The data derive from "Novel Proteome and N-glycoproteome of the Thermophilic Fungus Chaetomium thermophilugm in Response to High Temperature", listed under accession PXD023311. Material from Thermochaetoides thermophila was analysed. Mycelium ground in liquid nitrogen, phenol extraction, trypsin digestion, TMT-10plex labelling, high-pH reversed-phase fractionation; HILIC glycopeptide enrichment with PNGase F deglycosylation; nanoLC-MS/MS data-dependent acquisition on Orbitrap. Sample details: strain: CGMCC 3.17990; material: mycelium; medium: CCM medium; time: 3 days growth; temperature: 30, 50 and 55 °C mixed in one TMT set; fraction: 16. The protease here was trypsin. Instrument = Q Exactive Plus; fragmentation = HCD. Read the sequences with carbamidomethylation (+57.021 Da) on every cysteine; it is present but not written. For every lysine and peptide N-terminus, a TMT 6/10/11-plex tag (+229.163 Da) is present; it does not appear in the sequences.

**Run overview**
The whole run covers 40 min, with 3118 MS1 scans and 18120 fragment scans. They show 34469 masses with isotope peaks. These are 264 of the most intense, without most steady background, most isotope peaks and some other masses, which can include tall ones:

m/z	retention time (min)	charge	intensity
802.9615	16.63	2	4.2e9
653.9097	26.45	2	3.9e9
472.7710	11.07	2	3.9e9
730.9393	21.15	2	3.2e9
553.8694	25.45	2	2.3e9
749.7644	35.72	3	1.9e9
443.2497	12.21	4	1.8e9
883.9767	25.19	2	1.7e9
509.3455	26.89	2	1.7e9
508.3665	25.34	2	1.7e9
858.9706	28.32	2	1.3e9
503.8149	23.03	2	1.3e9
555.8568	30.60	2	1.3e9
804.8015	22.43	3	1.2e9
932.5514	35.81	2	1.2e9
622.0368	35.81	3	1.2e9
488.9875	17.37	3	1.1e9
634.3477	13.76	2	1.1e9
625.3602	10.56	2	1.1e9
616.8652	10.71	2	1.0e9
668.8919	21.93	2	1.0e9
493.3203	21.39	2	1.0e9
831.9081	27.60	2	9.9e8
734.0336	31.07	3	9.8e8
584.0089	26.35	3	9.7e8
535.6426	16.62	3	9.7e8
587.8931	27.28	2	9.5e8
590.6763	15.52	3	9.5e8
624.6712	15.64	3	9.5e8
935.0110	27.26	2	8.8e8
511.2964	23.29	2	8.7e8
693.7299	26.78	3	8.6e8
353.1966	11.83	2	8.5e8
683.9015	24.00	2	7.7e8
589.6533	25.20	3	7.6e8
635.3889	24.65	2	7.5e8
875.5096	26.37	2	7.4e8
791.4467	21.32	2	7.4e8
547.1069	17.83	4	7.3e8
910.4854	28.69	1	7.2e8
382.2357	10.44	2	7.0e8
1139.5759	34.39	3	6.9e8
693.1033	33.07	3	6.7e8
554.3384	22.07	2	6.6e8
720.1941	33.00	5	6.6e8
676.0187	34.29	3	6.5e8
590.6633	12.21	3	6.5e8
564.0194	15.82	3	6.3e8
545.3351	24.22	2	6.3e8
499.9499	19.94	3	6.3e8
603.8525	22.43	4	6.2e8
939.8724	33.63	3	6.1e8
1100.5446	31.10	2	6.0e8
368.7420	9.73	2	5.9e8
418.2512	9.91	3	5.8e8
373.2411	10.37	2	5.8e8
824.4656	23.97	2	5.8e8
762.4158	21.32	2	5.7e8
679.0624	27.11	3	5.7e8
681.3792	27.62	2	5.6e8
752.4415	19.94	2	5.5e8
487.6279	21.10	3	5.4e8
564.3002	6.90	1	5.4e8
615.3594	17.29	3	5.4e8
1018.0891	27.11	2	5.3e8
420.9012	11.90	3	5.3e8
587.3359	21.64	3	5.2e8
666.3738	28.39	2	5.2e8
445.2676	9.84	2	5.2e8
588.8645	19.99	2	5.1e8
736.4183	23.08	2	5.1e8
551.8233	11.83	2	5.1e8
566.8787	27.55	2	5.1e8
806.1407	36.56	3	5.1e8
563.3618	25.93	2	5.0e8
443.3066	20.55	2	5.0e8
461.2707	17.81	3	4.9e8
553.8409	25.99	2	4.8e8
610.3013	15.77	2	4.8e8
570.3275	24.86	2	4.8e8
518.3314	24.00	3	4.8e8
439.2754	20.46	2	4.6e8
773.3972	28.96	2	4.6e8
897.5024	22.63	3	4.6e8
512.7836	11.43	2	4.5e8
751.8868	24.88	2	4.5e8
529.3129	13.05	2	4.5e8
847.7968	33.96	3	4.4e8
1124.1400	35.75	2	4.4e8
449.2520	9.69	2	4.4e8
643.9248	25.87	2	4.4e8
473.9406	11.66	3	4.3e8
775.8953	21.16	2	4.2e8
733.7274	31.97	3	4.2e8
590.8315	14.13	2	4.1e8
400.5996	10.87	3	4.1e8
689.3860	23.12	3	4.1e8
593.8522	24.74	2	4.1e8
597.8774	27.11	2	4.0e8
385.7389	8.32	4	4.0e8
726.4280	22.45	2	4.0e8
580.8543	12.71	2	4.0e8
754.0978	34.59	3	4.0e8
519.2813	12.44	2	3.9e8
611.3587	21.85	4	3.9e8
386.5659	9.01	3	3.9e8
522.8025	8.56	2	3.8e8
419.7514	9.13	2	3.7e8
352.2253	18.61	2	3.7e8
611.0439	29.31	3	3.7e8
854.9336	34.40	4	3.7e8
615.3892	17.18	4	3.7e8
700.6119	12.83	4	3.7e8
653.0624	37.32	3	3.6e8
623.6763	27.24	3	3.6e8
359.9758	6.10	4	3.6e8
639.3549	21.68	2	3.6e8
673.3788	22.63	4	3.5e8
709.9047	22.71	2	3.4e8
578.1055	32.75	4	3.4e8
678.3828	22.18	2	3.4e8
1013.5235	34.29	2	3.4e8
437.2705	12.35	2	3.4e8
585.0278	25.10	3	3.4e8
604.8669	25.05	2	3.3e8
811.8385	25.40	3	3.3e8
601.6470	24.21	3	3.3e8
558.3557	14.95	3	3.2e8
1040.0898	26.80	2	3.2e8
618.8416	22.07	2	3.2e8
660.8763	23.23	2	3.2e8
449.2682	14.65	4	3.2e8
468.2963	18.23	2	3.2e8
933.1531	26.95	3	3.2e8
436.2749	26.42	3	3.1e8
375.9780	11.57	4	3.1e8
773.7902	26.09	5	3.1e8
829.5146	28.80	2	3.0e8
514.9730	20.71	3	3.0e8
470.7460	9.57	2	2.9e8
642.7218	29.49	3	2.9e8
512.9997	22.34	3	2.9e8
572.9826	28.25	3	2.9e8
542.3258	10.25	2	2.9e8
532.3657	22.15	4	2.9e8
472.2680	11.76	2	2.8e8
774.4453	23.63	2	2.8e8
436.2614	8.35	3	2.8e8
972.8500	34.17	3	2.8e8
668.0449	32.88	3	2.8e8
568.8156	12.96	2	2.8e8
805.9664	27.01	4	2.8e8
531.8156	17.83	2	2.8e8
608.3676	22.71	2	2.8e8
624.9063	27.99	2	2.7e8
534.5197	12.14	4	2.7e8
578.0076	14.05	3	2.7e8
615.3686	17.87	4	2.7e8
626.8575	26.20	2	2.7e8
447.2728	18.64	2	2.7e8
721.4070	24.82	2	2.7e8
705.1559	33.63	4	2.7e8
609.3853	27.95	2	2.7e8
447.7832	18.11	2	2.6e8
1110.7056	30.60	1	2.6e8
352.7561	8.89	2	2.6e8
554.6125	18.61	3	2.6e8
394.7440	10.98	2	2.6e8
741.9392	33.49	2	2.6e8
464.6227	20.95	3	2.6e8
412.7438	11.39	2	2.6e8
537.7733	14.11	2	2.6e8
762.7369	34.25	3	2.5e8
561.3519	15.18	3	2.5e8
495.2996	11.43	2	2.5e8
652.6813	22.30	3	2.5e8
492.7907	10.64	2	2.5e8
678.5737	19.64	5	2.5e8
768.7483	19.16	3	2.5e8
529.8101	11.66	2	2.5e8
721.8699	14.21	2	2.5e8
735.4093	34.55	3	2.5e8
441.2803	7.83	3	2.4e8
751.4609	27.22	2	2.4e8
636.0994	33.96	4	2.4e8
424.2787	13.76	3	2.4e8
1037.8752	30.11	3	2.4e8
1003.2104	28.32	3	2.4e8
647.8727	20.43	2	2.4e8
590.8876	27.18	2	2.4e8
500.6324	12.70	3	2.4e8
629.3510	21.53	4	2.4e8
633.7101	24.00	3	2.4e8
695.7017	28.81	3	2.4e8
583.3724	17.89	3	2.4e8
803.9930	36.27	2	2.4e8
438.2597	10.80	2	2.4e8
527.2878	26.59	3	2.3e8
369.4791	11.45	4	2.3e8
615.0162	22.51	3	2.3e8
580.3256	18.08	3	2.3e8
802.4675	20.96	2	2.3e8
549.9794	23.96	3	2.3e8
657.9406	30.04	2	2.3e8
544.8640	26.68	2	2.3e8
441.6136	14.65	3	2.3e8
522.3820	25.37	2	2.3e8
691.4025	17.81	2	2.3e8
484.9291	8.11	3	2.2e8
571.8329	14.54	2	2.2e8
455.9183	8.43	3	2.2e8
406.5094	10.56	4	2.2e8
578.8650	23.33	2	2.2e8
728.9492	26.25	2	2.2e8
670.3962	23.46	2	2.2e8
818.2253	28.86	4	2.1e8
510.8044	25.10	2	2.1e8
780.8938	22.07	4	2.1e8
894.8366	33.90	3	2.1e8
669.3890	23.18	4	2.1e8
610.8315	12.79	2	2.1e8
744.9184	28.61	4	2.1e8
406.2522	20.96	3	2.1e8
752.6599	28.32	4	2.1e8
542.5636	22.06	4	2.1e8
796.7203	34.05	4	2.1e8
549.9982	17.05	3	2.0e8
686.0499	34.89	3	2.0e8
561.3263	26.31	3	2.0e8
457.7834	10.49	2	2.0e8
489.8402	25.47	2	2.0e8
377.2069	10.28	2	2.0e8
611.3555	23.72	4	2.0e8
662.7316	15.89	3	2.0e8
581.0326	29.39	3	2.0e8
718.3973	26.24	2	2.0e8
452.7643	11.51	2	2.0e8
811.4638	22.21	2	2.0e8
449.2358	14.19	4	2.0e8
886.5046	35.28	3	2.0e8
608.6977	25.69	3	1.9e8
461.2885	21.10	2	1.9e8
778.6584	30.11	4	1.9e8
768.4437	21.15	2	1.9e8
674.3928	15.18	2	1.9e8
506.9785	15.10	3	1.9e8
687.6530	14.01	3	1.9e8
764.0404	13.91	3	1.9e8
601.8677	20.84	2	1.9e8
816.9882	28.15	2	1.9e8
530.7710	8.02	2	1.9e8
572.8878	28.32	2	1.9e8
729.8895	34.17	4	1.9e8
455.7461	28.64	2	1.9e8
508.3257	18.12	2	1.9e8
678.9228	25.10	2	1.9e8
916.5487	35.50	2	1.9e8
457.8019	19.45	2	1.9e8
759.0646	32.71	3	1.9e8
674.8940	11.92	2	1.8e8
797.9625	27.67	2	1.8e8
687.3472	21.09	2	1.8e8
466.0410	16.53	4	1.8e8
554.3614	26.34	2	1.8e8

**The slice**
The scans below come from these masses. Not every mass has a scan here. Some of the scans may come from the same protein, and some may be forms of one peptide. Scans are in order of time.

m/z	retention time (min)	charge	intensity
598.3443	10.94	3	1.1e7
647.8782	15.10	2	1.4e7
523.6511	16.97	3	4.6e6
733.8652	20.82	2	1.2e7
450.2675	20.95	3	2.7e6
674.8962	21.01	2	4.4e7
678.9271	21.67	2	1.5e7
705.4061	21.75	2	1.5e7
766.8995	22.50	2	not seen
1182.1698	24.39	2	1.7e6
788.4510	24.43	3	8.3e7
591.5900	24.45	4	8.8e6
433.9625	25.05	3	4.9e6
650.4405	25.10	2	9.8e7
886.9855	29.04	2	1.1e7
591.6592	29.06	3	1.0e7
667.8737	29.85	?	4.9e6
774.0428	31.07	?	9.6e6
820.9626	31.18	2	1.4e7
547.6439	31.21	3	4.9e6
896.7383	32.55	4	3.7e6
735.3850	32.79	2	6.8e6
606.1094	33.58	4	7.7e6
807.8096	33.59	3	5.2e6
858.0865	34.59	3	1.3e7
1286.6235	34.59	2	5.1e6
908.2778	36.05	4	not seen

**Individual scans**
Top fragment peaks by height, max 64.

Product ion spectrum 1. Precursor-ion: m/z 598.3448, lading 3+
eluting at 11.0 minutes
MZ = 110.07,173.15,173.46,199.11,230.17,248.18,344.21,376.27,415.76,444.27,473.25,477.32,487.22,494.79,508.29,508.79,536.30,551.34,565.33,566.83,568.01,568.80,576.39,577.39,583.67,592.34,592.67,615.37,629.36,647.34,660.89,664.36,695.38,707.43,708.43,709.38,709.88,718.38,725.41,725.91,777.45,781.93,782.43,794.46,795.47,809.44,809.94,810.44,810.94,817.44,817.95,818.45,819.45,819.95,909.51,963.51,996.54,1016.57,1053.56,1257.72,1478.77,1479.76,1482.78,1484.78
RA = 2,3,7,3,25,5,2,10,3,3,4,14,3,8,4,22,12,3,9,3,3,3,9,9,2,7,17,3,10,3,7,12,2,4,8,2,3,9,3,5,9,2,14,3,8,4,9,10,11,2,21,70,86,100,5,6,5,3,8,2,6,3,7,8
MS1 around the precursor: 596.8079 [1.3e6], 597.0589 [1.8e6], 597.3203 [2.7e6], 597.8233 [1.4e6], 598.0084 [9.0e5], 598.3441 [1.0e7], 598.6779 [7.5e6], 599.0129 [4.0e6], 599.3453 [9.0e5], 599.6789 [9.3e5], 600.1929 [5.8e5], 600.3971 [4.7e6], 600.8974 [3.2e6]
Candidate peptides: {"NEKGEIQCK": "99%"}
Protein: Eukaryotic translation initiation factor 2 subunit gamma (CTHT_0054370, G0SBQ1, Chaetomium thermophilum)
Marked peaks: 230.17 -> tag ion, 344.21 -> b1, 376.27 -> y1, 415.76 -> b3^2+, 444.27 -> b4^2+, 473.25 -> b2, 508.79 -> b5^2+, 536.30 -> y2, 565.33 -> b6^2+, 592.34 -> parent-18^3+, 592.67 -> parent-17^3+, 629.36 -> b7^2+, 647.34 -> y3-17, 660.89 -> y7^2+, 664.36 -> y3, 709.38 -> b8^2+, 709.88 -> b8^2+ 13C, 725.41 -> y8^2+, 725.91 -> y8^2+ 13C, 777.45 -> y4, 963.51 -> y6, 1016.57 -> b5, 1257.72 -> b7

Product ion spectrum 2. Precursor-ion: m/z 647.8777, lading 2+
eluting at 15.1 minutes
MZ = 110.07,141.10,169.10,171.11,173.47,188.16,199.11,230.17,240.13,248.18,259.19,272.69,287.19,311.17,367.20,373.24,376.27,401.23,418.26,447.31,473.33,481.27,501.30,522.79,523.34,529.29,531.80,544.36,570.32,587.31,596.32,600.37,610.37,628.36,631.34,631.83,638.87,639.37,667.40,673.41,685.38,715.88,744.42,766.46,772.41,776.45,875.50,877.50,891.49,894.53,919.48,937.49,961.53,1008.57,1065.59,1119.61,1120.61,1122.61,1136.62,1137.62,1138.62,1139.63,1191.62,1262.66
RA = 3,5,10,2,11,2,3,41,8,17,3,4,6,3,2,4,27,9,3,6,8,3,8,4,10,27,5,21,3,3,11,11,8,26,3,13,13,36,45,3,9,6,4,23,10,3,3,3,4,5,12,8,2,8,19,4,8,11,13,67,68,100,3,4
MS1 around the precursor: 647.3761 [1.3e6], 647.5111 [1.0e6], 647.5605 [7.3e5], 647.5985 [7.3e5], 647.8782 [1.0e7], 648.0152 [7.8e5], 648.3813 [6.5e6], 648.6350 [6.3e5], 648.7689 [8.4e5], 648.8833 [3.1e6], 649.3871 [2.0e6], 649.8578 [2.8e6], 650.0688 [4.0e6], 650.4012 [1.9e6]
Candidate peptides: {"GNQVGSFK": "99%"}
Protein: Eukaryotic translation initiation factor 3 subunit B (PRT1, G0RXS6, Chaetomium thermophilum)
Marked peaks: 230.17 -> tag ion, 259.19 -> a1, 287.19 -> b1, 373.24 -> a2, 376.27 -> y1, 401.23 -> b2, 501.30 -> a3, 523.34 -> y2, 529.29 -> b3, 600.37 -> a4, 610.37 -> y3, 628.36 -> b4, 638.87 -> parent-18^2+, 639.37 -> parent-17^2+, 667.40 -> y4, 685.38 -> b5, 744.42 -> a6, 766.46 -> y5, 772.41 -> b6, 877.50 -> y6-17, 891.49 -> a7, 894.53 -> y6, 919.48 -> b7, 1008.57 -> y7

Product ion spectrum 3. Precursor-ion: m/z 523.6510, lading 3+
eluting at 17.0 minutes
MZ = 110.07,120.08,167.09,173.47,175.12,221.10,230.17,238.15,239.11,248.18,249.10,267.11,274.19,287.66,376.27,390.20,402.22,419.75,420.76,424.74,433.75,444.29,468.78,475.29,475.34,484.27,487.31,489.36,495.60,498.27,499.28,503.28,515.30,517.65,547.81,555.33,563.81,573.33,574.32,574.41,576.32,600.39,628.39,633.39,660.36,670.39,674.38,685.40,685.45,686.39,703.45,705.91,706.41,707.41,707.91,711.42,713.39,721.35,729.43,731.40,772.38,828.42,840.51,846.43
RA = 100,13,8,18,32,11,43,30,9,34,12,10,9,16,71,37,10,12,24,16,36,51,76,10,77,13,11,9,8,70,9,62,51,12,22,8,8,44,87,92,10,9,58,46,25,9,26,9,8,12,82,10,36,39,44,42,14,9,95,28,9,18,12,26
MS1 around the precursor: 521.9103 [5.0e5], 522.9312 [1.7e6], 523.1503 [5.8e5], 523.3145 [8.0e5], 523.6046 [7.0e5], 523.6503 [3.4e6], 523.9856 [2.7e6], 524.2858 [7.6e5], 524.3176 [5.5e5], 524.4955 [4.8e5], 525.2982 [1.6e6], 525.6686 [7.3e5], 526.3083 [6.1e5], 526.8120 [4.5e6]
Candidate peptides: {"N(deam)GLITHEVVK": "98%"}
Protein: Uncharacterized protein (CTHT_0049630, G0SBB5, Chaetomium thermophilum)
Marked peaks: 110.07 -> H immonium, 221.10 -> internal-TH-18, 230.17 -> tag ion, 239.11 -> internal-TH, 249.10 -> internal-HE-18, 267.11 -> internal-HE, 376.27 -> y1, 402.22 -> b2, 420.76 -> y5^2+, 424.74 -> b6-18^2+, 433.75 -> b6^2+, 475.34 -> y2, 487.31 -> a3, 498.27 -> b7^2+, 515.30 -> b3, 517.65 -> parent-18^3+, 547.81 -> b8^2+, 574.41 -> y3, 600.39 -> a4, 628.39 -> b4, 685.45 -> y4-18, 703.45 -> y4, 711.42 -> b5-18, 729.43 -> b5, 840.51 -> y5

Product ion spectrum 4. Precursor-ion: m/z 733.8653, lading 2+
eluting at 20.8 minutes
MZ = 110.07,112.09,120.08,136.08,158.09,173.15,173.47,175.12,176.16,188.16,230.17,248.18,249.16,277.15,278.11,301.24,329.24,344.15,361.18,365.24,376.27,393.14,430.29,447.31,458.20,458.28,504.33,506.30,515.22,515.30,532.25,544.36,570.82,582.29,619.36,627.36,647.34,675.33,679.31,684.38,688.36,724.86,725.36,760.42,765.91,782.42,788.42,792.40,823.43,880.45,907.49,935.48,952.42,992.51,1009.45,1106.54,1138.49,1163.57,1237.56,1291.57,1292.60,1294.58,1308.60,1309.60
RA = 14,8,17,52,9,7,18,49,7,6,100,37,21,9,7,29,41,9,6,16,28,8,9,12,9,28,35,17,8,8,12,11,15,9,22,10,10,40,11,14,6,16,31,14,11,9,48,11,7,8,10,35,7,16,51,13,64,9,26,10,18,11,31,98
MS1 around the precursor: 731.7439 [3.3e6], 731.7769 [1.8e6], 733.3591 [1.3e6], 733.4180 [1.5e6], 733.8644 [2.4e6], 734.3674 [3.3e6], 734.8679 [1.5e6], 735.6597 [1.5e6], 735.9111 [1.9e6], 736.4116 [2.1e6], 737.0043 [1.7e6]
Candidate peptides: {"VEGCLFGNGER": "99%"}
Protein: 2-isopropylmalate synthase (CTHT_0012270, G0S142, Chaetomium thermophilum)
Marked peaks: 112.09 -> R-17 immonium, 120.08 -> F immonium, 158.09 -> y1-17, 175.12 -> y1, 230.17 -> tag ion, 301.24 -> a1, 329.24 -> b1, 344.15 -> y3-17, 361.18 -> y3, 430.29 -> a2, 458.20 -> y4-17, 458.28 -> b2, 515.22 -> y5-17, 515.30 -> b3, 532.25 -> y5, 647.34 -> a4, 675.33 -> b4, 679.31 -> y6, 724.86 -> parent-18^2+, 725.36 -> parent-17^2+, 760.42 -> a5, 788.42 -> b5, 792.40 -> y7, 907.49 -> a6, 935.48 -> b6, 952.42 -> y8, 992.51 -> b7, 1009.45 -> y9, 1106.54 -> b8, 1138.49 -> y10, 1163.57 -> b9, 1292.60 -> b10

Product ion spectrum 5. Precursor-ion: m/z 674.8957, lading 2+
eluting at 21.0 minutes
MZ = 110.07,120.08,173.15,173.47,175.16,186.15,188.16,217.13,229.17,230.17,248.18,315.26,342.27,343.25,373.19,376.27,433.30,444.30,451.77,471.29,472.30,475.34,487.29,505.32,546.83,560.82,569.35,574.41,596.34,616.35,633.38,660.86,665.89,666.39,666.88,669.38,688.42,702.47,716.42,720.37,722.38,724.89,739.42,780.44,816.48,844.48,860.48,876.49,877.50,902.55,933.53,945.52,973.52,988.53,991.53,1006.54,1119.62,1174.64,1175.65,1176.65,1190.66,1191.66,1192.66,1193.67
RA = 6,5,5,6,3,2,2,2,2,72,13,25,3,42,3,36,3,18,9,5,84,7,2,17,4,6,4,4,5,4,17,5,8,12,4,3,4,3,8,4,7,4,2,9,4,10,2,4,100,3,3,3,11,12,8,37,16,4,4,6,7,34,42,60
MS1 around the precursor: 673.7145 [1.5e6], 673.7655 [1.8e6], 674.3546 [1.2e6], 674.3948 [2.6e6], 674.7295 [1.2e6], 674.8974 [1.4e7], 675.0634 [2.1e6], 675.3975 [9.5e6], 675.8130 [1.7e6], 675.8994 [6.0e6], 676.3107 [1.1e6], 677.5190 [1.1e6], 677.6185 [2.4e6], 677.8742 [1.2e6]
Candidate peptides: {"IEPFQEK": "99%"}
Protein: Eukaryotic translation initiation factor 3 subunit B (PRT1, G0RXS6, Chaetomium thermophilum)
Marked peaks: 120.08 -> F immonium, 230.17 -> tag ion, 315.26 -> a1, 343.25 -> b1, 373.19 -> internal-PFQ, 376.27 -> y1, 444.30 -> a2, 472.30 -> b2, 505.32 -> y2, 569.35 -> b3, 616.35 -> y3-17, 633.38 -> y3, 665.89 -> parent-18^2+, 666.39 -> parent-18^2+ 13C, 688.42 -> a4, 716.42 -> b4, 780.44 -> y4, 816.48 -> a5, 844.48 -> b5, 877.50 -> y5, 945.52 -> a6, 973.52 -> b6, 988.53 -> y6-18, 1006.54 -> y6

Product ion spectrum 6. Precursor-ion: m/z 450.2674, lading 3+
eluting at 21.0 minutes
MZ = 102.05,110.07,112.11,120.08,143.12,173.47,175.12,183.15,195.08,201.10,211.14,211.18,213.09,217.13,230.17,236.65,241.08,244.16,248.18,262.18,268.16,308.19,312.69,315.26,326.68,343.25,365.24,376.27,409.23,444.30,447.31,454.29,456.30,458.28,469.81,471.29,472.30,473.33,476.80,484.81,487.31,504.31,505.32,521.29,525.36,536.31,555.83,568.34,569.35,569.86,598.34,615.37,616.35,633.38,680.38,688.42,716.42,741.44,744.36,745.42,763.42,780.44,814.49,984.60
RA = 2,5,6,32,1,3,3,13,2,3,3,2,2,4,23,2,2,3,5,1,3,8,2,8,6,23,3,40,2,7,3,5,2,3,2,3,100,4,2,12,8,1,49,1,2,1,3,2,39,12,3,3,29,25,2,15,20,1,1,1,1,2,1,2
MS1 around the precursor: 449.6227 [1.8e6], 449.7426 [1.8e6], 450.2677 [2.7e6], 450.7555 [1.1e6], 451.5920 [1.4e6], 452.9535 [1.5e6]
The same neutral mass as scan 5, at another charge and at about the same time. The peaks in common include that scan's b1, b2, b3, b4, y1, y2, y3 and y4.
Candidate peptides: {"IEPFQEK": "99%"}
Protein: Eukaryotic translation initiation factor 3 subunit B (PRT1, G0RXS6, Chaetomium thermophilum)
Marked peaks: 102.05 -> E immonium, 120.08 -> F immonium, 230.17 -> tag ion, 244.16 -> y2-18^2+, 308.19 -> y3-18^2+, 315.26 -> a1, 343.25 -> b1, 376.27 -> y1, 444.30 -> a2, 454.29 -> b2-18, 472.30 -> b2, 487.31 -> y2-18, 505.32 -> y2, 569.35 -> b3, 615.37 -> y3-18, 616.35 -> y3-17, 633.38 -> y3, 688.42 -> a4, 716.42 -> b4, 763.42 -> y4-17, 780.44 -> y4

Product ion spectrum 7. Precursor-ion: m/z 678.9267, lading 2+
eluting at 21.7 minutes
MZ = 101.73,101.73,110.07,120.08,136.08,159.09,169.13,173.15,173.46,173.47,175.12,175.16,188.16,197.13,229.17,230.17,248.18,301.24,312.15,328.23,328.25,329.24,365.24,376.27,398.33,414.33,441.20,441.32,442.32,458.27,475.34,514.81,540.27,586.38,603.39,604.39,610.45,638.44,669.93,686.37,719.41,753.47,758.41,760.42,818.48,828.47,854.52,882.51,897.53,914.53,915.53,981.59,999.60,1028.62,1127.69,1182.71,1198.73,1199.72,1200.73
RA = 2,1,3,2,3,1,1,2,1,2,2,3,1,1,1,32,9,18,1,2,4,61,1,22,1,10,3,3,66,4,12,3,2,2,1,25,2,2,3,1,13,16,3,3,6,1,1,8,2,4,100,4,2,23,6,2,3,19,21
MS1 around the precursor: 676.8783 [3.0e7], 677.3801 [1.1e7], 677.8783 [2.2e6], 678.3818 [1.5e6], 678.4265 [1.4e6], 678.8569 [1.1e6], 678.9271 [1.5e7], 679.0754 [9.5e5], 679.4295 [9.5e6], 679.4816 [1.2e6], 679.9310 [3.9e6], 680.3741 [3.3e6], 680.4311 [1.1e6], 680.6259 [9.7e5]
Candidate peptides: {"VIPVDEVK": "99%"}
Protein: Modin (CTHT_0021150, G0S8B5, Chaetomium thermophilum)
Marked peaks: 169.13 -> internal-PV-28, 197.13 -> internal-PV, 230.17 -> tag ion, 301.24 -> a1, 312.15 -> internal-PVD, 329.24 -> b1, 376.27 -> y1, 414.33 -> a2, 441.20 -> internal-PVDE, 442.32 -> b2, 458.27 -> y6^2+, 475.34 -> y2, 514.81 -> y7^2+, 540.27 -> internal-PVDEV, 586.38 -> y3-18, 604.39 -> y3, 610.45 -> a4, 638.44 -> b4, 669.93 -> parent-18^2+, 719.41 -> y4, 753.47 -> b5, 818.48 -> y5, 854.52 -> a6, 882.51 -> b6, 897.53 -> y6-18, 915.53 -> y6, 981.59 -> b7, 1028.62 -> y7

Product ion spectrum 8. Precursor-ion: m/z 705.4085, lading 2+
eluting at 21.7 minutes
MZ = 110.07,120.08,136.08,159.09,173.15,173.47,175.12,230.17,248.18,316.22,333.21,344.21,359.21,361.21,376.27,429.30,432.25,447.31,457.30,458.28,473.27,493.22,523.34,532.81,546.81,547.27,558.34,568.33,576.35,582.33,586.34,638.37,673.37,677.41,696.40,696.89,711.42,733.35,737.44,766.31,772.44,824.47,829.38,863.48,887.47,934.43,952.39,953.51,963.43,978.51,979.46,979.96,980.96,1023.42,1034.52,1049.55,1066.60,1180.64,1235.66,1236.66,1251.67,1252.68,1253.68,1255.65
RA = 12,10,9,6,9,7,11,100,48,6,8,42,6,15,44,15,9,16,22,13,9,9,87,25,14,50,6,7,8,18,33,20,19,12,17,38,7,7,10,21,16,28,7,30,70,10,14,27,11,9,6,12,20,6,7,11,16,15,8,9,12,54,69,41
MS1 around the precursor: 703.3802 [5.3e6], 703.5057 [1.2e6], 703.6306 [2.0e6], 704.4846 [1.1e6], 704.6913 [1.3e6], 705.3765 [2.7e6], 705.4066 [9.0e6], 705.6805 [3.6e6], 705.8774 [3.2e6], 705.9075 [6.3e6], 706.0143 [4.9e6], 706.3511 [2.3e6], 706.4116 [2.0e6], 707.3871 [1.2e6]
Candidate peptides: {"NIESVDFK": "90%"}
Protein: Modin (CTHT_0021150, G0S8B5, Chaetomium thermophilum)
Marked peaks: 120.08 -> F immonium, 230.17 -> tag ion, 316.22 -> a1, 344.21 -> b1, 376.27 -> y1, 429.30 -> a2, 457.30 -> b2, 523.34 -> y2, 558.34 -> a3, 568.33 -> b3-18, 586.34 -> b3, 638.37 -> y3, 673.37 -> b4, 696.40 -> parent-18^2+, 696.89 -> parent-17^2+, 737.44 -> y4, 772.44 -> b5, 824.47 -> y5, 887.47 -> b6, 953.51 -> y6, 1066.60 -> y7

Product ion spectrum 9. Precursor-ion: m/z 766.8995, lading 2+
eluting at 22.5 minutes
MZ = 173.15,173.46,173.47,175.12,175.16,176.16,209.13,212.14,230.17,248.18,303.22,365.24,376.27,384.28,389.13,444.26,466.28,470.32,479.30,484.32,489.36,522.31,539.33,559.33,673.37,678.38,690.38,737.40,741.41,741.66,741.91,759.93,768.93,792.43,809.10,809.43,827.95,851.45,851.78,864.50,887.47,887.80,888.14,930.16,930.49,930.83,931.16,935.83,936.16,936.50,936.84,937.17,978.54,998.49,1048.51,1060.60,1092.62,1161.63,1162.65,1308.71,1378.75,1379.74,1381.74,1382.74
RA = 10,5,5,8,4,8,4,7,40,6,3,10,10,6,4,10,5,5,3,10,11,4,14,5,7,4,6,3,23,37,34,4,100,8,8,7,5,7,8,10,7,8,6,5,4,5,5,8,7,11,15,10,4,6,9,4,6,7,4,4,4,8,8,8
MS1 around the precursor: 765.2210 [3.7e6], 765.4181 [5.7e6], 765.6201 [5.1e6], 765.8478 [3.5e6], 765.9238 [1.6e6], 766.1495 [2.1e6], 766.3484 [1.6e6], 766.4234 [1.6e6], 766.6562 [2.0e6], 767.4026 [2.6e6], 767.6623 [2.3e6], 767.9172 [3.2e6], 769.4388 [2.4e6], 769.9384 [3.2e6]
Candidate peptides: not identified

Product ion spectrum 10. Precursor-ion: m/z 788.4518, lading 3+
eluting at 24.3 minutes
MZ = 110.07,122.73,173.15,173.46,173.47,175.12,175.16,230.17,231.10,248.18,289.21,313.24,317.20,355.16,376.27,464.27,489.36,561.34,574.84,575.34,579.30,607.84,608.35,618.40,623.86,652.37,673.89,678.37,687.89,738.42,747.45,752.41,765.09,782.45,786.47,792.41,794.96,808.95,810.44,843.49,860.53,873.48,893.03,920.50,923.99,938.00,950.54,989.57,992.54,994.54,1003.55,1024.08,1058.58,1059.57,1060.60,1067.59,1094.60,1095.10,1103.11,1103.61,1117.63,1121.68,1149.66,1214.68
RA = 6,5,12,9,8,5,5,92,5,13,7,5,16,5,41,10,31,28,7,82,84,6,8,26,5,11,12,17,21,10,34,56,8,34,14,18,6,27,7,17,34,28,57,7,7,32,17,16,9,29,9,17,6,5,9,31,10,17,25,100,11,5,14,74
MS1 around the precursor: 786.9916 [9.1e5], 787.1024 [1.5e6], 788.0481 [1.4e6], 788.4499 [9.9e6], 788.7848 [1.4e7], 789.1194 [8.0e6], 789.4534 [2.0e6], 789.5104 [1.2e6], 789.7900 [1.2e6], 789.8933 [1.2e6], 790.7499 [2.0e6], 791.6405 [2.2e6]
Candidate peptides: {"SFDVNKPGAEIEELK": "99%"}
Protein: Eukaryotic translation initiation factor 2 subunit gamma (CTHT_0054370, G0SBQ1, Chaetomium thermophilum)
Marked peaks: 230.17 -> tag ion, 289.21 -> a1, 317.20 -> b1, 355.16 -> internal-PGAE, 376.27 -> y1, 464.27 -> b2, 489.36 -> y2, 575.34 -> b6^2+, 579.30 -> b3, 607.84 -> y9^2+, 608.35 -> y9^2+ 13C, 618.40 -> y3, 623.86 -> b7^2+, 652.37 -> b8^2+, 678.37 -> b4, 687.89 -> b9^2+, 747.45 -> y4, 752.41 -> b10^2+, 782.45 -> parent-18^3+, 786.47 -> y10^2+, 792.41 -> b5, 808.95 -> b11^2+, 843.49 -> y11^2+, 860.53 -> y5, 873.48 -> b12^2+, 893.03 -> y12^2+, 938.00 -> b13^2+, 950.54 -> y13^2+, 989.57 -> y6, 994.54 -> b14^2+, 1024.08 -> y14^2+, 1117.63 -> y8, 1149.66 -> b6, 1214.68 -> y9

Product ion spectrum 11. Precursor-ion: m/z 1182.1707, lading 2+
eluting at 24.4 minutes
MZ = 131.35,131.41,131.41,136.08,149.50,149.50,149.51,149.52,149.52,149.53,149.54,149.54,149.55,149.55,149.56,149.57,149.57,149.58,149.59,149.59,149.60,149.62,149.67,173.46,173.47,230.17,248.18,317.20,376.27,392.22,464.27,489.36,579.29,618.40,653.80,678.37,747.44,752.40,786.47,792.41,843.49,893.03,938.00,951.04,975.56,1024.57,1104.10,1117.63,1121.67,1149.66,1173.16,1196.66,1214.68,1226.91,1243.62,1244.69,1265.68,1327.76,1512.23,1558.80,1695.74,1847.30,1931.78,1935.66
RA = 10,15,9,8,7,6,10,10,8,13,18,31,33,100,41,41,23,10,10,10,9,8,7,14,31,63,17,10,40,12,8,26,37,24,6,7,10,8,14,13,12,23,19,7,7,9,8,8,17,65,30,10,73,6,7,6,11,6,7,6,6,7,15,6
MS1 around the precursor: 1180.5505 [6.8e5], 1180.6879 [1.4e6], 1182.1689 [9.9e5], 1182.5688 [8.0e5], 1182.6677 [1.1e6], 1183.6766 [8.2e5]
The same neutral mass as scan 10, at another charge and at about the same time. Shared peaks include that scan's y2, y3, y4, y8, y9, y10^2+, y11^2+ and y12^2+.
Candidate peptides: {"SFDVNKPGAEIEELK": "99%"}
Protein: Eukaryotic translation initiation factor 2 subunit gamma (CTHT_0054370, G0SBQ1, Chaetomium thermophilum)
Marked peaks: 230.17 -> tag ion, 317.20 -> b1, 376.27 -> y1, 464.27 -> b2, 489.36 -> y2, 579.29 -> b3, 618.40 -> y3, 678.37 -> b4, 747.44 -> y4, 786.47 -> y10^2+, 792.41 -> b5, 843.49 -> y11^2+, 893.03 -> y12^2+, 938.00 -> b13^2+, 1117.63 -> y8, 1121.67 -> a6, 1149.66 -> b6, 1173.16 -> parent-18^2+, 1196.66 -> y9-18, 1214.68 -> y9

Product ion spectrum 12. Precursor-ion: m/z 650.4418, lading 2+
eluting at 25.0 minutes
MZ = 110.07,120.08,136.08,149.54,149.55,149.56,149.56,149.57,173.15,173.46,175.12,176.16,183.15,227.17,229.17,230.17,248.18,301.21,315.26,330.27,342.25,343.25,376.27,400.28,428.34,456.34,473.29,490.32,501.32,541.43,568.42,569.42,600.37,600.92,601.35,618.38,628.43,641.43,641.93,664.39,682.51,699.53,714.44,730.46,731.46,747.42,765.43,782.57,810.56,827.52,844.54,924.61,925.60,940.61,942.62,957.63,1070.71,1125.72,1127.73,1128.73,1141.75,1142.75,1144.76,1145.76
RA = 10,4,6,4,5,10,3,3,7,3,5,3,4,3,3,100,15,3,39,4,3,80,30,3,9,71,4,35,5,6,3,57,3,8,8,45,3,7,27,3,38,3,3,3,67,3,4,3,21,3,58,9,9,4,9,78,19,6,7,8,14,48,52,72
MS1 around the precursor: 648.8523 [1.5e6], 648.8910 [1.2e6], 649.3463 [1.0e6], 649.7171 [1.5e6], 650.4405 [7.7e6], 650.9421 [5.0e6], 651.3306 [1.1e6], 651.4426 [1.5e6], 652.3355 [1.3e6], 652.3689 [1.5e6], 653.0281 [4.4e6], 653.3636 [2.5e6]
Candidate peptides: {"IIILQNK": "99%"}
Protein: Eukaryotic translation initiation factor 2 subunit gamma (CTHT_0054370, G0SBQ1, Chaetomium thermophilum)
Marked peaks: 227.17 -> internal-II, 230.17 -> tag ion, 315.26 -> a1, 343.25 -> b1, 376.27 -> y1, 428.34 -> a2, 456.34 -> b2, 473.29 -> y2-17, 490.32 -> y2, 541.43 -> a3, 569.42 -> b3, 601.35 -> y3-17, 618.38 -> y3, 641.43 -> parent-18^2+, 641.93 -> parent-17^2+, 682.51 -> b4, 714.44 -> y4-17, 731.46 -> y4, 782.57 -> a5, 810.56 -> b5, 827.52 -> y5-17, 844.54 -> y5, 924.61 -> b6, 940.61 -> y6-17, 957.63 -> y6

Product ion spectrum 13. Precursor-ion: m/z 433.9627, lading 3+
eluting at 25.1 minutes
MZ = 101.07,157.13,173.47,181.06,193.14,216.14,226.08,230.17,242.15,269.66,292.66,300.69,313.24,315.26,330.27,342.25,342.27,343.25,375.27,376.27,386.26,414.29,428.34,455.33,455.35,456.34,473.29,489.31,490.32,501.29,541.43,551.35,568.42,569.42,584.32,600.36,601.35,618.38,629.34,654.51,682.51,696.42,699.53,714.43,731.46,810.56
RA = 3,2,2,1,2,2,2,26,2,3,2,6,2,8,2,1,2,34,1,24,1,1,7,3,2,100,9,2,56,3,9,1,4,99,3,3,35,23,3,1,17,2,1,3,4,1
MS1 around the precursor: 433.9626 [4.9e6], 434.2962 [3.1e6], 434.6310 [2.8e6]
The same neutral mass as scan 12, in a different charge state and at about the same time. The peaks in common include that scan's b2, b3, b4, b5, y1, y2, y3 and y4.
Candidate peptides: {"IIILQNK": "99%"}
Protein: Eukaryotic translation initiation factor 2 subunit gamma (CTHT_0054370, G0SBQ1, Chaetomium thermophilum)
Marked peaks: 101.07 -> Q immonium, 230.17 -> tag ion, 242.15 -> internal-LQ, 315.26 -> a1, 343.25 -> b1, 376.27 -> y1, 428.34 -> a2, 456.34 -> b2, 473.29 -> y2-17, 490.32 -> y2, 541.43 -> a3, 569.42 -> b3, 600.36 -> y3-18, 601.35 -> y3-17, 618.38 -> y3, 654.51 -> a4, 682.51 -> b4, 714.43 -> y4-17, 731.46 -> y4, 810.56 -> b5

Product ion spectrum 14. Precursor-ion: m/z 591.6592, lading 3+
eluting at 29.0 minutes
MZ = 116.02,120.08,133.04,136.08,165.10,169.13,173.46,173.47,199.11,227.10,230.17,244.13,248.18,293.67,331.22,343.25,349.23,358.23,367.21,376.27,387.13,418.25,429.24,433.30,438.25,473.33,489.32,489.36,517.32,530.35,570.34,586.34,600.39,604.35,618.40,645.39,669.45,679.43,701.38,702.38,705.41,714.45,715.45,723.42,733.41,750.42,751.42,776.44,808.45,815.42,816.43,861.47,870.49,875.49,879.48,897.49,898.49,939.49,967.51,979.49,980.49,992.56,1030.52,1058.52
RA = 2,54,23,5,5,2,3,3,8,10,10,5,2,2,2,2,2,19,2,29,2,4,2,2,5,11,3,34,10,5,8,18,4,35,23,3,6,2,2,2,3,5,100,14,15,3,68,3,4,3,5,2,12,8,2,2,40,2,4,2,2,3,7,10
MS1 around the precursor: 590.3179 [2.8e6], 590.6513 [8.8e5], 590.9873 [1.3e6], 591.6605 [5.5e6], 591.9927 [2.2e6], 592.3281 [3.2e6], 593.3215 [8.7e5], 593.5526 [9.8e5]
Candidate peptides: {"TSVSFFCPELK": "99%"}
Protein: Eukaryotic translation initiation factor 3 subunit B (PRT1, G0RXS6, Chaetomium thermophilum)
Marked peaks: 120.08 -> F immonium, 133.04 -> C(cam) immonium, 199.11 -> internal-PE-28, 227.10 -> internal-PE, 230.17 -> tag ion, 331.22 -> b1, 349.23 -> y4-18^2+, 358.23 -> y4^2+, 376.27 -> y1, 387.13 -> internal-CPE, 418.25 -> b2, 429.24 -> y5-18^2+, 438.25 -> y5^2+, 489.32 -> a3, 489.36 -> y2, 517.32 -> b3, 586.34 -> b4-18, 600.39 -> y3-18, 604.35 -> b4, 618.40 -> y3, 715.45 -> y4, 723.42 -> a5, 733.41 -> b5-18, 751.42 -> b5, 870.49 -> a6, 875.49 -> y5, 898.49 -> b6, 1030.52 -> a7, 1058.52 -> b7

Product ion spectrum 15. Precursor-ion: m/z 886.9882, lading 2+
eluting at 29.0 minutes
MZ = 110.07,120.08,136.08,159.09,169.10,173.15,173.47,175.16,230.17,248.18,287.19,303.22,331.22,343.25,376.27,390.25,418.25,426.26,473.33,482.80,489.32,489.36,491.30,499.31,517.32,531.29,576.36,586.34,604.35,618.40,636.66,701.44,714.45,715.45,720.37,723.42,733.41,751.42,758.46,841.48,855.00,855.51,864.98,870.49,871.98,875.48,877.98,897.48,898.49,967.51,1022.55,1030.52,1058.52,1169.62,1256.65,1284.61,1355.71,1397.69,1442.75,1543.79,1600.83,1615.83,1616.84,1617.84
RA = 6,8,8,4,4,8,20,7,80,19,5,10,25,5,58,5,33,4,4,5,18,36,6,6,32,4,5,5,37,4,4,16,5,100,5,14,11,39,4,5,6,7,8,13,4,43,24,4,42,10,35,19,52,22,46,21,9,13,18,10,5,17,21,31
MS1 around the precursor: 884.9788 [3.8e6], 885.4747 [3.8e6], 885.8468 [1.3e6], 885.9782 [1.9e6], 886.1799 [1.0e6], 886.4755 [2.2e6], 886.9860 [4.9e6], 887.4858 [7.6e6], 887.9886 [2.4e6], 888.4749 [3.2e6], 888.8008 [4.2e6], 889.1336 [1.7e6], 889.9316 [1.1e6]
Same neutral mass as scan 14, at another charge and at about the same time. The peaks in common include scan 14's b5, b6, b7, y1, y2, y3, y4 and y5.
Candidate peptides: {"TSVSFFCPELK": "99%"}
Protein: Eukaryotic translation initiation factor 3 subunit B (PRT1, G0RXS6, Chaetomium thermophilum)
Marked peaks: 120.08 -> F immonium, 230.17 -> tag ion, 303.22 -> a1, 331.22 -> b1, 376.27 -> y1, 390.25 -> a2, 418.25 -> b2, 489.32 -> a3, 489.36 -> y2, 499.31 -> b3-18, 517.32 -> b3, 576.36 -> a4, 586.34 -> b4-18, 604.35 -> b4, 618.40 -> y3, 715.45 -> y4, 723.42 -> a5, 733.41 -> b5-18, 751.42 -> b5, 870.49 -> a6, 875.48 -> y5, 877.98 -> parent-18^2+, 898.49 -> b6, 1022.55 -> y6, 1030.52 -> a7, 1058.52 -> b7, 1169.62 -> y7, 1256.65 -> y8, 1284.61 -> b9, 1355.71 -> y9, 1397.69 -> b10, 1442.75 -> y10

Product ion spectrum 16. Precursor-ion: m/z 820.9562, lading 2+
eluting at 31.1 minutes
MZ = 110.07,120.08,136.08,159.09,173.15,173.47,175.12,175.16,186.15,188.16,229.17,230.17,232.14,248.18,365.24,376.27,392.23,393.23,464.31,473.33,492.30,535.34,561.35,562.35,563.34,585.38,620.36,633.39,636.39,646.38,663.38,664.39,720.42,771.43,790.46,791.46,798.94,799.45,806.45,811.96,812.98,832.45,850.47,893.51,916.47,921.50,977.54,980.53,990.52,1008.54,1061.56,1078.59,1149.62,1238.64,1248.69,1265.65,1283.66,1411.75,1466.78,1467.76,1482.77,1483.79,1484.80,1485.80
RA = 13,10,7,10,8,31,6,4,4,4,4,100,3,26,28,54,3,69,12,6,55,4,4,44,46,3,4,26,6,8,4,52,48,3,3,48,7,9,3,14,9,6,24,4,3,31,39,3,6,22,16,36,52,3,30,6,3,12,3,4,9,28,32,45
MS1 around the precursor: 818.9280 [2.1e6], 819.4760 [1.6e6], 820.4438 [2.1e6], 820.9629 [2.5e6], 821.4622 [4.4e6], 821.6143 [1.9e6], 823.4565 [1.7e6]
Candidate peptides: {"YVATWASAWK": "90%"}
Protein: Eukaryotic translation initiation factor 3 subunit B (PRT1, G0RXS6, Chaetomium thermophilum)
Marked peaks: 136.08 -> Y immonium, 159.09 -> W immonium, 230.17 -> tag ion, 365.24 -> a1, 376.27 -> y1, 393.23 -> b1, 464.31 -> a2, 492.30 -> b2, 535.34 -> a3, 562.35 -> y2, 563.34 -> b3, 633.39 -> y3, 636.39 -> a4, 646.38 -> b4-18, 664.39 -> b4, 720.42 -> y4, 791.46 -> y5, 811.96 -> parent-18^2+, 832.45 -> b5-18, 850.47 -> b5, 893.51 -> a6, 921.50 -> b6, 977.54 -> y6, 980.53 -> a7, 990.52 -> b7-18, 1008.54 -> b7, 1061.56 -> b8-18, 1078.59 -> y7, 1149.62 -> y8, 1248.69 -> y9, 1265.65 -> b9

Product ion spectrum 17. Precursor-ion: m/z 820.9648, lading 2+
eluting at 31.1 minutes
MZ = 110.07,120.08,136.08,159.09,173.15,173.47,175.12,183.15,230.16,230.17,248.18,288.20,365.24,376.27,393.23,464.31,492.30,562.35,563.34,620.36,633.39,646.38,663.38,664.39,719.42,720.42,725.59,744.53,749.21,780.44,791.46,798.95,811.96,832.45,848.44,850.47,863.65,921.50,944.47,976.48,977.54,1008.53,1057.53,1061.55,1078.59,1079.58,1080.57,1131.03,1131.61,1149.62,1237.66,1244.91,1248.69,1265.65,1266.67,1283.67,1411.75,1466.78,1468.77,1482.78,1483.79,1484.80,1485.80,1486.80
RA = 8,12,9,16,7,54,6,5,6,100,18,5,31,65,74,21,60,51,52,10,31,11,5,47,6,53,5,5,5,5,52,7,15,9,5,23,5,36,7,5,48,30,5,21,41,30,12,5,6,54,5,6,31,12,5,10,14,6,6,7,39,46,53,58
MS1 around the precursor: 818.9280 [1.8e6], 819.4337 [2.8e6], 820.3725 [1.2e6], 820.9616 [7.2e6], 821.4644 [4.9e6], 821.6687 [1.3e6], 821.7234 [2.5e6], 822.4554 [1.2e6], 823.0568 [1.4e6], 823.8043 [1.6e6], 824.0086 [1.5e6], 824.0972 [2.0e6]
Same precursor as scan 16 and at about the same time. Recurring here: scan 16's y2, y3, y4, y5, y6, y7, y8 and y9.
Candidate peptides: {"YVATWASAWK": "99%"}
Protein: Eukaryotic translation initiation factor 3 subunit B (PRT1, G0RXS6, Chaetomium thermophilum)
Marked peaks: 136.08 -> Y immonium, 159.09 -> W immonium, 230.17 -> tag ion, 365.24 -> a1, 376.27 -> y1, 393.23 -> b1, 464.31 -> a2, 492.30 -> b2, 562.35 -> y2, 563.34 -> b3, 633.39 -> y3, 646.38 -> b4-18, 664.39 -> b4, 720.42 -> y4, 791.46 -> y5, 811.96 -> parent-18^2+, 832.45 -> b5-18, 850.47 -> b5, 921.50 -> b6, 977.54 -> y6, 1008.53 -> b7, 1061.55 -> b8-18, 1078.59 -> y7, 1079.58 -> b8, 1131.61 -> y8-18, 1149.62 -> y8, 1237.66 -> a9, 1248.69 -> y9, 1265.65 -> b9

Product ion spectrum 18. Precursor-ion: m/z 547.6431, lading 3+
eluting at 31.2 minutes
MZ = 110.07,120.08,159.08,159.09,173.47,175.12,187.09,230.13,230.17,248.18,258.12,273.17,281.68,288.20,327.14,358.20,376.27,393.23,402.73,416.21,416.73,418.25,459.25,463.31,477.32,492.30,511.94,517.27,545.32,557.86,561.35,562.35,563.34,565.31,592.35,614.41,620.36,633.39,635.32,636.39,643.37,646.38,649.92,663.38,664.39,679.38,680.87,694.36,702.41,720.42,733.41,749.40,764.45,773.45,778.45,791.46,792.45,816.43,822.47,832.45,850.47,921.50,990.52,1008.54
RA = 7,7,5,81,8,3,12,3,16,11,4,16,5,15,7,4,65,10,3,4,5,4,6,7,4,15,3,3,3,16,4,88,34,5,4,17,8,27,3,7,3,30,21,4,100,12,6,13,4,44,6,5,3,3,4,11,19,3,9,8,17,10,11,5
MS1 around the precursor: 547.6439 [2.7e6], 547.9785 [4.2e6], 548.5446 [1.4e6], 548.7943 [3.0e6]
The same neutral mass as scan 17, in a different charge state and at about the same time. The peaks in common include that scan's b5, b6, b7, y1, y2, y3, y4 and y5.
Candidate peptides: {"YVATWASAWK": "99%"}
Protein: Eukaryotic translation initiation factor 3 subunit B (PRT1, G0RXS6, Chaetomium thermophilum)
Marked peaks: 159.08 -> internal-AS, 159.09 -> W immonium, 230.13 -> internal-WA-28, 230.17 -> tag ion, 258.12 -> internal-WA, 273.17 -> y2-17^2+, 281.68 -> y2^2+, 376.27 -> y1, 393.23 -> b1, 492.30 -> b2, 562.35 -> y2, 563.34 -> b3, 633.39 -> y3, 636.39 -> a4, 646.38 -> b4-18, 664.39 -> b4, 702.41 -> y4-18, 720.42 -> y4, 773.45 -> y5-18, 791.46 -> y5, 822.47 -> a5, 832.45 -> b5-18, 850.47 -> b5, 921.50 -> b6, 990.52 -> b7-18, 1008.54 -> b7

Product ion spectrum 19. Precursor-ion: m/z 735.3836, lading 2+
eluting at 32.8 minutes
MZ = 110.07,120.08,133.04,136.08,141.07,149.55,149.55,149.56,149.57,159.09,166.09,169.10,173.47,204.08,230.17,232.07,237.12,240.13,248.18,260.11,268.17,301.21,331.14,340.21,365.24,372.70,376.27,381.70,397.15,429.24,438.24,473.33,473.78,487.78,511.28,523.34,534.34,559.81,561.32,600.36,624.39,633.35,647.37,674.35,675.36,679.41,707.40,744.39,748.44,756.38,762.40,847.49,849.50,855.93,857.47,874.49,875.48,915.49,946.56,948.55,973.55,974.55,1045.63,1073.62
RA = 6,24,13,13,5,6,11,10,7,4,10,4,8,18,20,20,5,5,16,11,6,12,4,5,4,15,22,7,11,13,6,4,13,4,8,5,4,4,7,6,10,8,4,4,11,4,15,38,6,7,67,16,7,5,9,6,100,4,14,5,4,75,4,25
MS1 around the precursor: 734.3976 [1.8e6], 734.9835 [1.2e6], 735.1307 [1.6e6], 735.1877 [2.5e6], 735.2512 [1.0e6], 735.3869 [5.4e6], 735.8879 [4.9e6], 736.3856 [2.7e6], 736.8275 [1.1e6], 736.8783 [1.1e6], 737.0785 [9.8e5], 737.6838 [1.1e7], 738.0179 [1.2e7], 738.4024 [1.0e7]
Candidate peptides: {"APYGGSLVVCAF": "99%"}
Protein: 2-isopropylmalate synthase (CTHT_0012270, G0S142, Chaetomium thermophilum)
Marked peaks: 120.08 -> F immonium, 133.04 -> C(cam) immonium, 136.08 -> Y immonium, 166.09 -> y1, 204.08 -> internal-CA-28, 230.17 -> tag ion, 232.07 -> internal-CA, 237.12 -> y2, 260.11 -> internal-VC, 301.21 -> b1, 331.14 -> internal-VCA, 397.15 -> y3, 561.32 -> b3, 647.37 -> a5, 675.36 -> b5, 744.39 -> b6-18, 762.40 -> b6, 847.49 -> a7, 857.47 -> b7-18, 875.48 -> b7, 946.56 -> a8, 974.55 -> b8, 1045.63 -> a9, 1073.62 -> b9

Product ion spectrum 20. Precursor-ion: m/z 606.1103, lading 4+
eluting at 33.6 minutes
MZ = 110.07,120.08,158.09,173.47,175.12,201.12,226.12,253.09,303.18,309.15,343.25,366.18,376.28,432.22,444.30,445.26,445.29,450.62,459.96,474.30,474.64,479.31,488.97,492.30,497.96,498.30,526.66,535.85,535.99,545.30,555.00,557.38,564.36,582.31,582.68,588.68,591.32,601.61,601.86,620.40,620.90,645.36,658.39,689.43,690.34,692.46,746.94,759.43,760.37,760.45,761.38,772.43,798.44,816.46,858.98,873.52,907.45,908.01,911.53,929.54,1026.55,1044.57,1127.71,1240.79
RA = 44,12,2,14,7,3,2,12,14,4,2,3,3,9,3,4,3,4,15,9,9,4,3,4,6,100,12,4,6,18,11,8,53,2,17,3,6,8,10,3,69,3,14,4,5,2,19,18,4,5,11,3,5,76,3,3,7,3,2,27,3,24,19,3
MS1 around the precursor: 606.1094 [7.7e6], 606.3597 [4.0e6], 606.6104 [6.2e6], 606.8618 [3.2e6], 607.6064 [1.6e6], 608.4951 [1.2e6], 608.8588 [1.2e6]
Candidate peptides: {"LRPLFTIGIHDIGTLIEQR": "99%"}
Protein: DUF4484 domain-containing protein (CTHT_0070200, G0SHJ1, Chaetomium thermophilum)
Marked peaks: 110.07 -> H immonium, 120.08 -> F immonium, 158.09 -> y1-17, 175.12 -> y1, 253.09 -> internal-HD, 303.18 -> y2, 343.25 -> b1, 366.18 -> internal-IHD, 432.22 -> y3, 459.96 -> b10^3+, 479.31 -> b6^2+, 498.30 -> b11^3+, 535.85 -> b7^2+, 535.99 -> b12^3+, 545.30 -> y4, 555.00 -> b13^3+, 564.36 -> b8^2+, 582.31 -> y10-18^2+, 588.68 -> b14^3+, 591.32 -> y10^2+, 601.61 -> parent-18^4+, 601.86 -> parent-17^4+, 620.90 -> b9^2+, 658.39 -> y5, 689.43 -> b10^2+, 692.46 -> b4-17, 746.94 -> b11^2+, 759.43 -> y6, 798.44 -> y7-18, 816.46 -> y7, 873.52 -> b14-18^2+, 911.53 -> y8-18, 929.54 -> y8, 1026.55 -> y9-18, 1044.57 -> y9, 1127.71 -> b8, 1240.79 -> b9

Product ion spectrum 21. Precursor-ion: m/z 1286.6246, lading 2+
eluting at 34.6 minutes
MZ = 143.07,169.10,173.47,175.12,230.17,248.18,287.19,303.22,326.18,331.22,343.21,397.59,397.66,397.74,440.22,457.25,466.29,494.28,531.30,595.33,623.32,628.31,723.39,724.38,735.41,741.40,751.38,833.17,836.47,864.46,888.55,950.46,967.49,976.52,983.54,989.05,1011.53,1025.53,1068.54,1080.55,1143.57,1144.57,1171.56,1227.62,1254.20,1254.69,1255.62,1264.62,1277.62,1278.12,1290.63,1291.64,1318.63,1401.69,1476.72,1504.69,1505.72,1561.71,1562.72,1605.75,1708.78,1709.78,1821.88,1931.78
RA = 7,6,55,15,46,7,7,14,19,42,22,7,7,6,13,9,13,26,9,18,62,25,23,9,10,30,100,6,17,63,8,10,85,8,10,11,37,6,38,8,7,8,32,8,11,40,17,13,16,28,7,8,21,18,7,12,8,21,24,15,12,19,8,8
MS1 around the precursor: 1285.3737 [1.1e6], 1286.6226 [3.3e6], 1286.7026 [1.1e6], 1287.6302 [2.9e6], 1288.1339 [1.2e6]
Candidate peptides: {"TYEQLFCFWTPEIGNNPAR": "99%"}
Protein: Eukaryotic translation initiation factor 3 subunit B (PRT1, G0RXS6, Chaetomium thermophilum)
Marked peaks: 169.10 -> internal-PA, 175.12 -> y1, 230.17 -> tag ion, 303.22 -> a1, 326.18 -> y3-17, 331.22 -> b1, 343.21 -> y3, 440.22 -> y4-17, 457.25 -> y4, 466.29 -> a2, 494.28 -> b2, 595.33 -> a3, 623.32 -> b3, 628.31 -> y6, 723.39 -> a4, 724.38 -> y7-17, 741.40 -> y7, 751.38 -> b4, 836.47 -> a5, 864.46 -> b5, 950.46 -> y9-17, 967.49 -> y9, 983.54 -> a6, 1011.53 -> b6, 1068.54 -> y10, 1143.57 -> a7, 1144.57 -> a7 13C, 1171.56 -> b7, 1277.62 -> parent-18^2+, 1278.12 -> parent-17^2+, 1290.63 -> a8, 1291.64 -> a8 13C, 1318.63 -> b8, 1401.69 -> y12, 1476.72 -> a9, 1504.69 -> b9, 1561.71 -> y13, 1562.72 -> y13 13C, 1605.75 -> b10, 1708.78 -> y14, 1709.78 -> y14 13C, 1821.88 -> y15

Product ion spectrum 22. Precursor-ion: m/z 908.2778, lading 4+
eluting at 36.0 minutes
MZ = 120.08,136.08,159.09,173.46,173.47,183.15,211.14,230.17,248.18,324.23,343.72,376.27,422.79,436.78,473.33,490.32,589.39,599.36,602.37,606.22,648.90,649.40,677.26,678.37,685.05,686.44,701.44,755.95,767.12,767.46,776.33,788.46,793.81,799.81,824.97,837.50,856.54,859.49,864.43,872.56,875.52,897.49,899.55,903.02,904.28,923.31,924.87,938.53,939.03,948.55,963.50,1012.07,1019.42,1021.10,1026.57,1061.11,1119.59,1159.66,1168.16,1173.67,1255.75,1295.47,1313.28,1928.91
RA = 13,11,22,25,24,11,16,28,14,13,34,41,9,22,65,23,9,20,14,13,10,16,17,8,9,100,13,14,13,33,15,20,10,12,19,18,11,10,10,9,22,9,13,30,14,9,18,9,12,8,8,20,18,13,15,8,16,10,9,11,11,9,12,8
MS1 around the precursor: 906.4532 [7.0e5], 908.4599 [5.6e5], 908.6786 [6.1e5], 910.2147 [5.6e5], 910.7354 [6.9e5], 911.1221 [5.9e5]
Candidate peptides: {"EKGVPVEVVDTIKDTVINFAWEPK": "99%"}
Protein: Eukaryotic translation initiation factor 3 subunit B (PRT1, G0RXS6, Chaetomium thermophilum)
Marked peaks: 120.08 -> F immonium, 159.09 -> W immonium, 230.17 -> tag ion, 376.27 -> y1, 436.78 -> b4^2+, 473.33 -> y2, 599.36 -> b7^2+, 602.37 -> y3, 648.90 -> b8^2+, 649.40 -> b8^2+ 13C, 755.95 -> b10^2+, 788.46 -> y4, 799.81 -> b16^3+, 837.50 -> b17^3+, 859.49 -> y5, 872.56 -> b4, 875.52 -> b18^3+, 1255.75 -> b17^2+

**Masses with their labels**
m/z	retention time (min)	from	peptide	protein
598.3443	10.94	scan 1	NEKGEIQCK	Eukaryotic translation initiation factor 2 subunit gamma (G0SBQ1)
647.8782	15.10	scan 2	GNQVGSFK	PRT1
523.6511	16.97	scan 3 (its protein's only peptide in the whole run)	N(deam)GLITHEVVK	Uncharacterized protein (G0SBB5) (rests on one peptide)
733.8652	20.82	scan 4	VEGCLFGNGER	2-isopropylmalate synthase (G0S142)
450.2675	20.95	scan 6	IEPFQEK	PRT1
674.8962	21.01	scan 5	IEPFQEK	PRT1
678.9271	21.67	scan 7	VIPVDEVK	Modin (G0S8B5)
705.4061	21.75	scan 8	NIESVDFK	Modin (G0S8B5)
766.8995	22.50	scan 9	unassigned	-
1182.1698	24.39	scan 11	SFDVNKPGAEIEELK	Eukaryotic translation initiation factor 2 subunit gamma (G0SBQ1)
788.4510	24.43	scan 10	SFDVNKPGAEIEELK	Eukaryotic translation initiation factor 2 subunit gamma (G0SBQ1)
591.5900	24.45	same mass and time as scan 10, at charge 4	SFDVNKPGAEIEELK	Eukaryotic translation initiation factor 2 subunit gamma (G0SBQ1)
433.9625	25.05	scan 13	IIILQNK	Eukaryotic translation initiation factor 2 subunit gamma (G0SBQ1)
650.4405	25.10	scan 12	IIILQNK	Eukaryotic translation initiation factor 2 subunit gamma (G0SBQ1)
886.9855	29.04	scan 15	TSVSFFCPELK	PRT1
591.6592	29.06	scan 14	TSVSFFCPELK	PRT1
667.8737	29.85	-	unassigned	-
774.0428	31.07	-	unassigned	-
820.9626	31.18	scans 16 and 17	YVATWASAWK	PRT1
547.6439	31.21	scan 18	YVATWASAWK	PRT1
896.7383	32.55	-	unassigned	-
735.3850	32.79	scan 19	APYGGSLVVCAF	2-isopropylmalate synthase (G0S142)
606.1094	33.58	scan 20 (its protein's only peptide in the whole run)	LRPLFTIGIHDIGTLIEQR	DUF4484 domain-containing protein (G0SHJ1) (rests on one peptide)
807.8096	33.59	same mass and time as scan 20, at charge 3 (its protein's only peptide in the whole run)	LRPLFTIGIHDIGTLIEQR	DUF4484 domain-containing protein (G0SHJ1) (rests on one peptide)
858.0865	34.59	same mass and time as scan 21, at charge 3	TYEQLFCFWTPEIGNNPAR	PRT1
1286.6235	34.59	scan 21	TYEQLFCFWTPEIGNNPAR	PRT1
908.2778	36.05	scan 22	EKGVPVEVVDTIKDTVINFAWEPK	PRT1

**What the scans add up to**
- Scans 1, 10, 11, 12 and 13: 3 peptides of Eukaryotic translation initiation factor 2 subunit gamma (CTHT_0054370, G0SBQ1, Chaetomium thermophilum). These scans cover residues 230-236, 306-320 and 349-357 of its 513 residues.
- Scans 2, 5, 6, 14, 15, 16, 17, 18, 21 and 22: 6 peptides of Eukaryotic translation initiation factor 3 subunit B (PRT1, G0RXS6, Chaetomium thermophilum). These scans cover residues 147-153, 373-391, 450-473, 495-505, 507-514 and 593-602 of its 746 residues.
- Scans 4 and 19: 2 peptides of 2-isopropylmalate synthase (CTHT_0012270, G0S142, Chaetomium thermophilum). These scans cover residues 273-283 and 329-340 of its 614 residues.
- Scans 7 and 8: 2 peptides of Modin (CTHT_0021150, G0S8B5, Chaetomium thermophilum). These scans cover residues 222-229 and 321-328 of its 824 residues.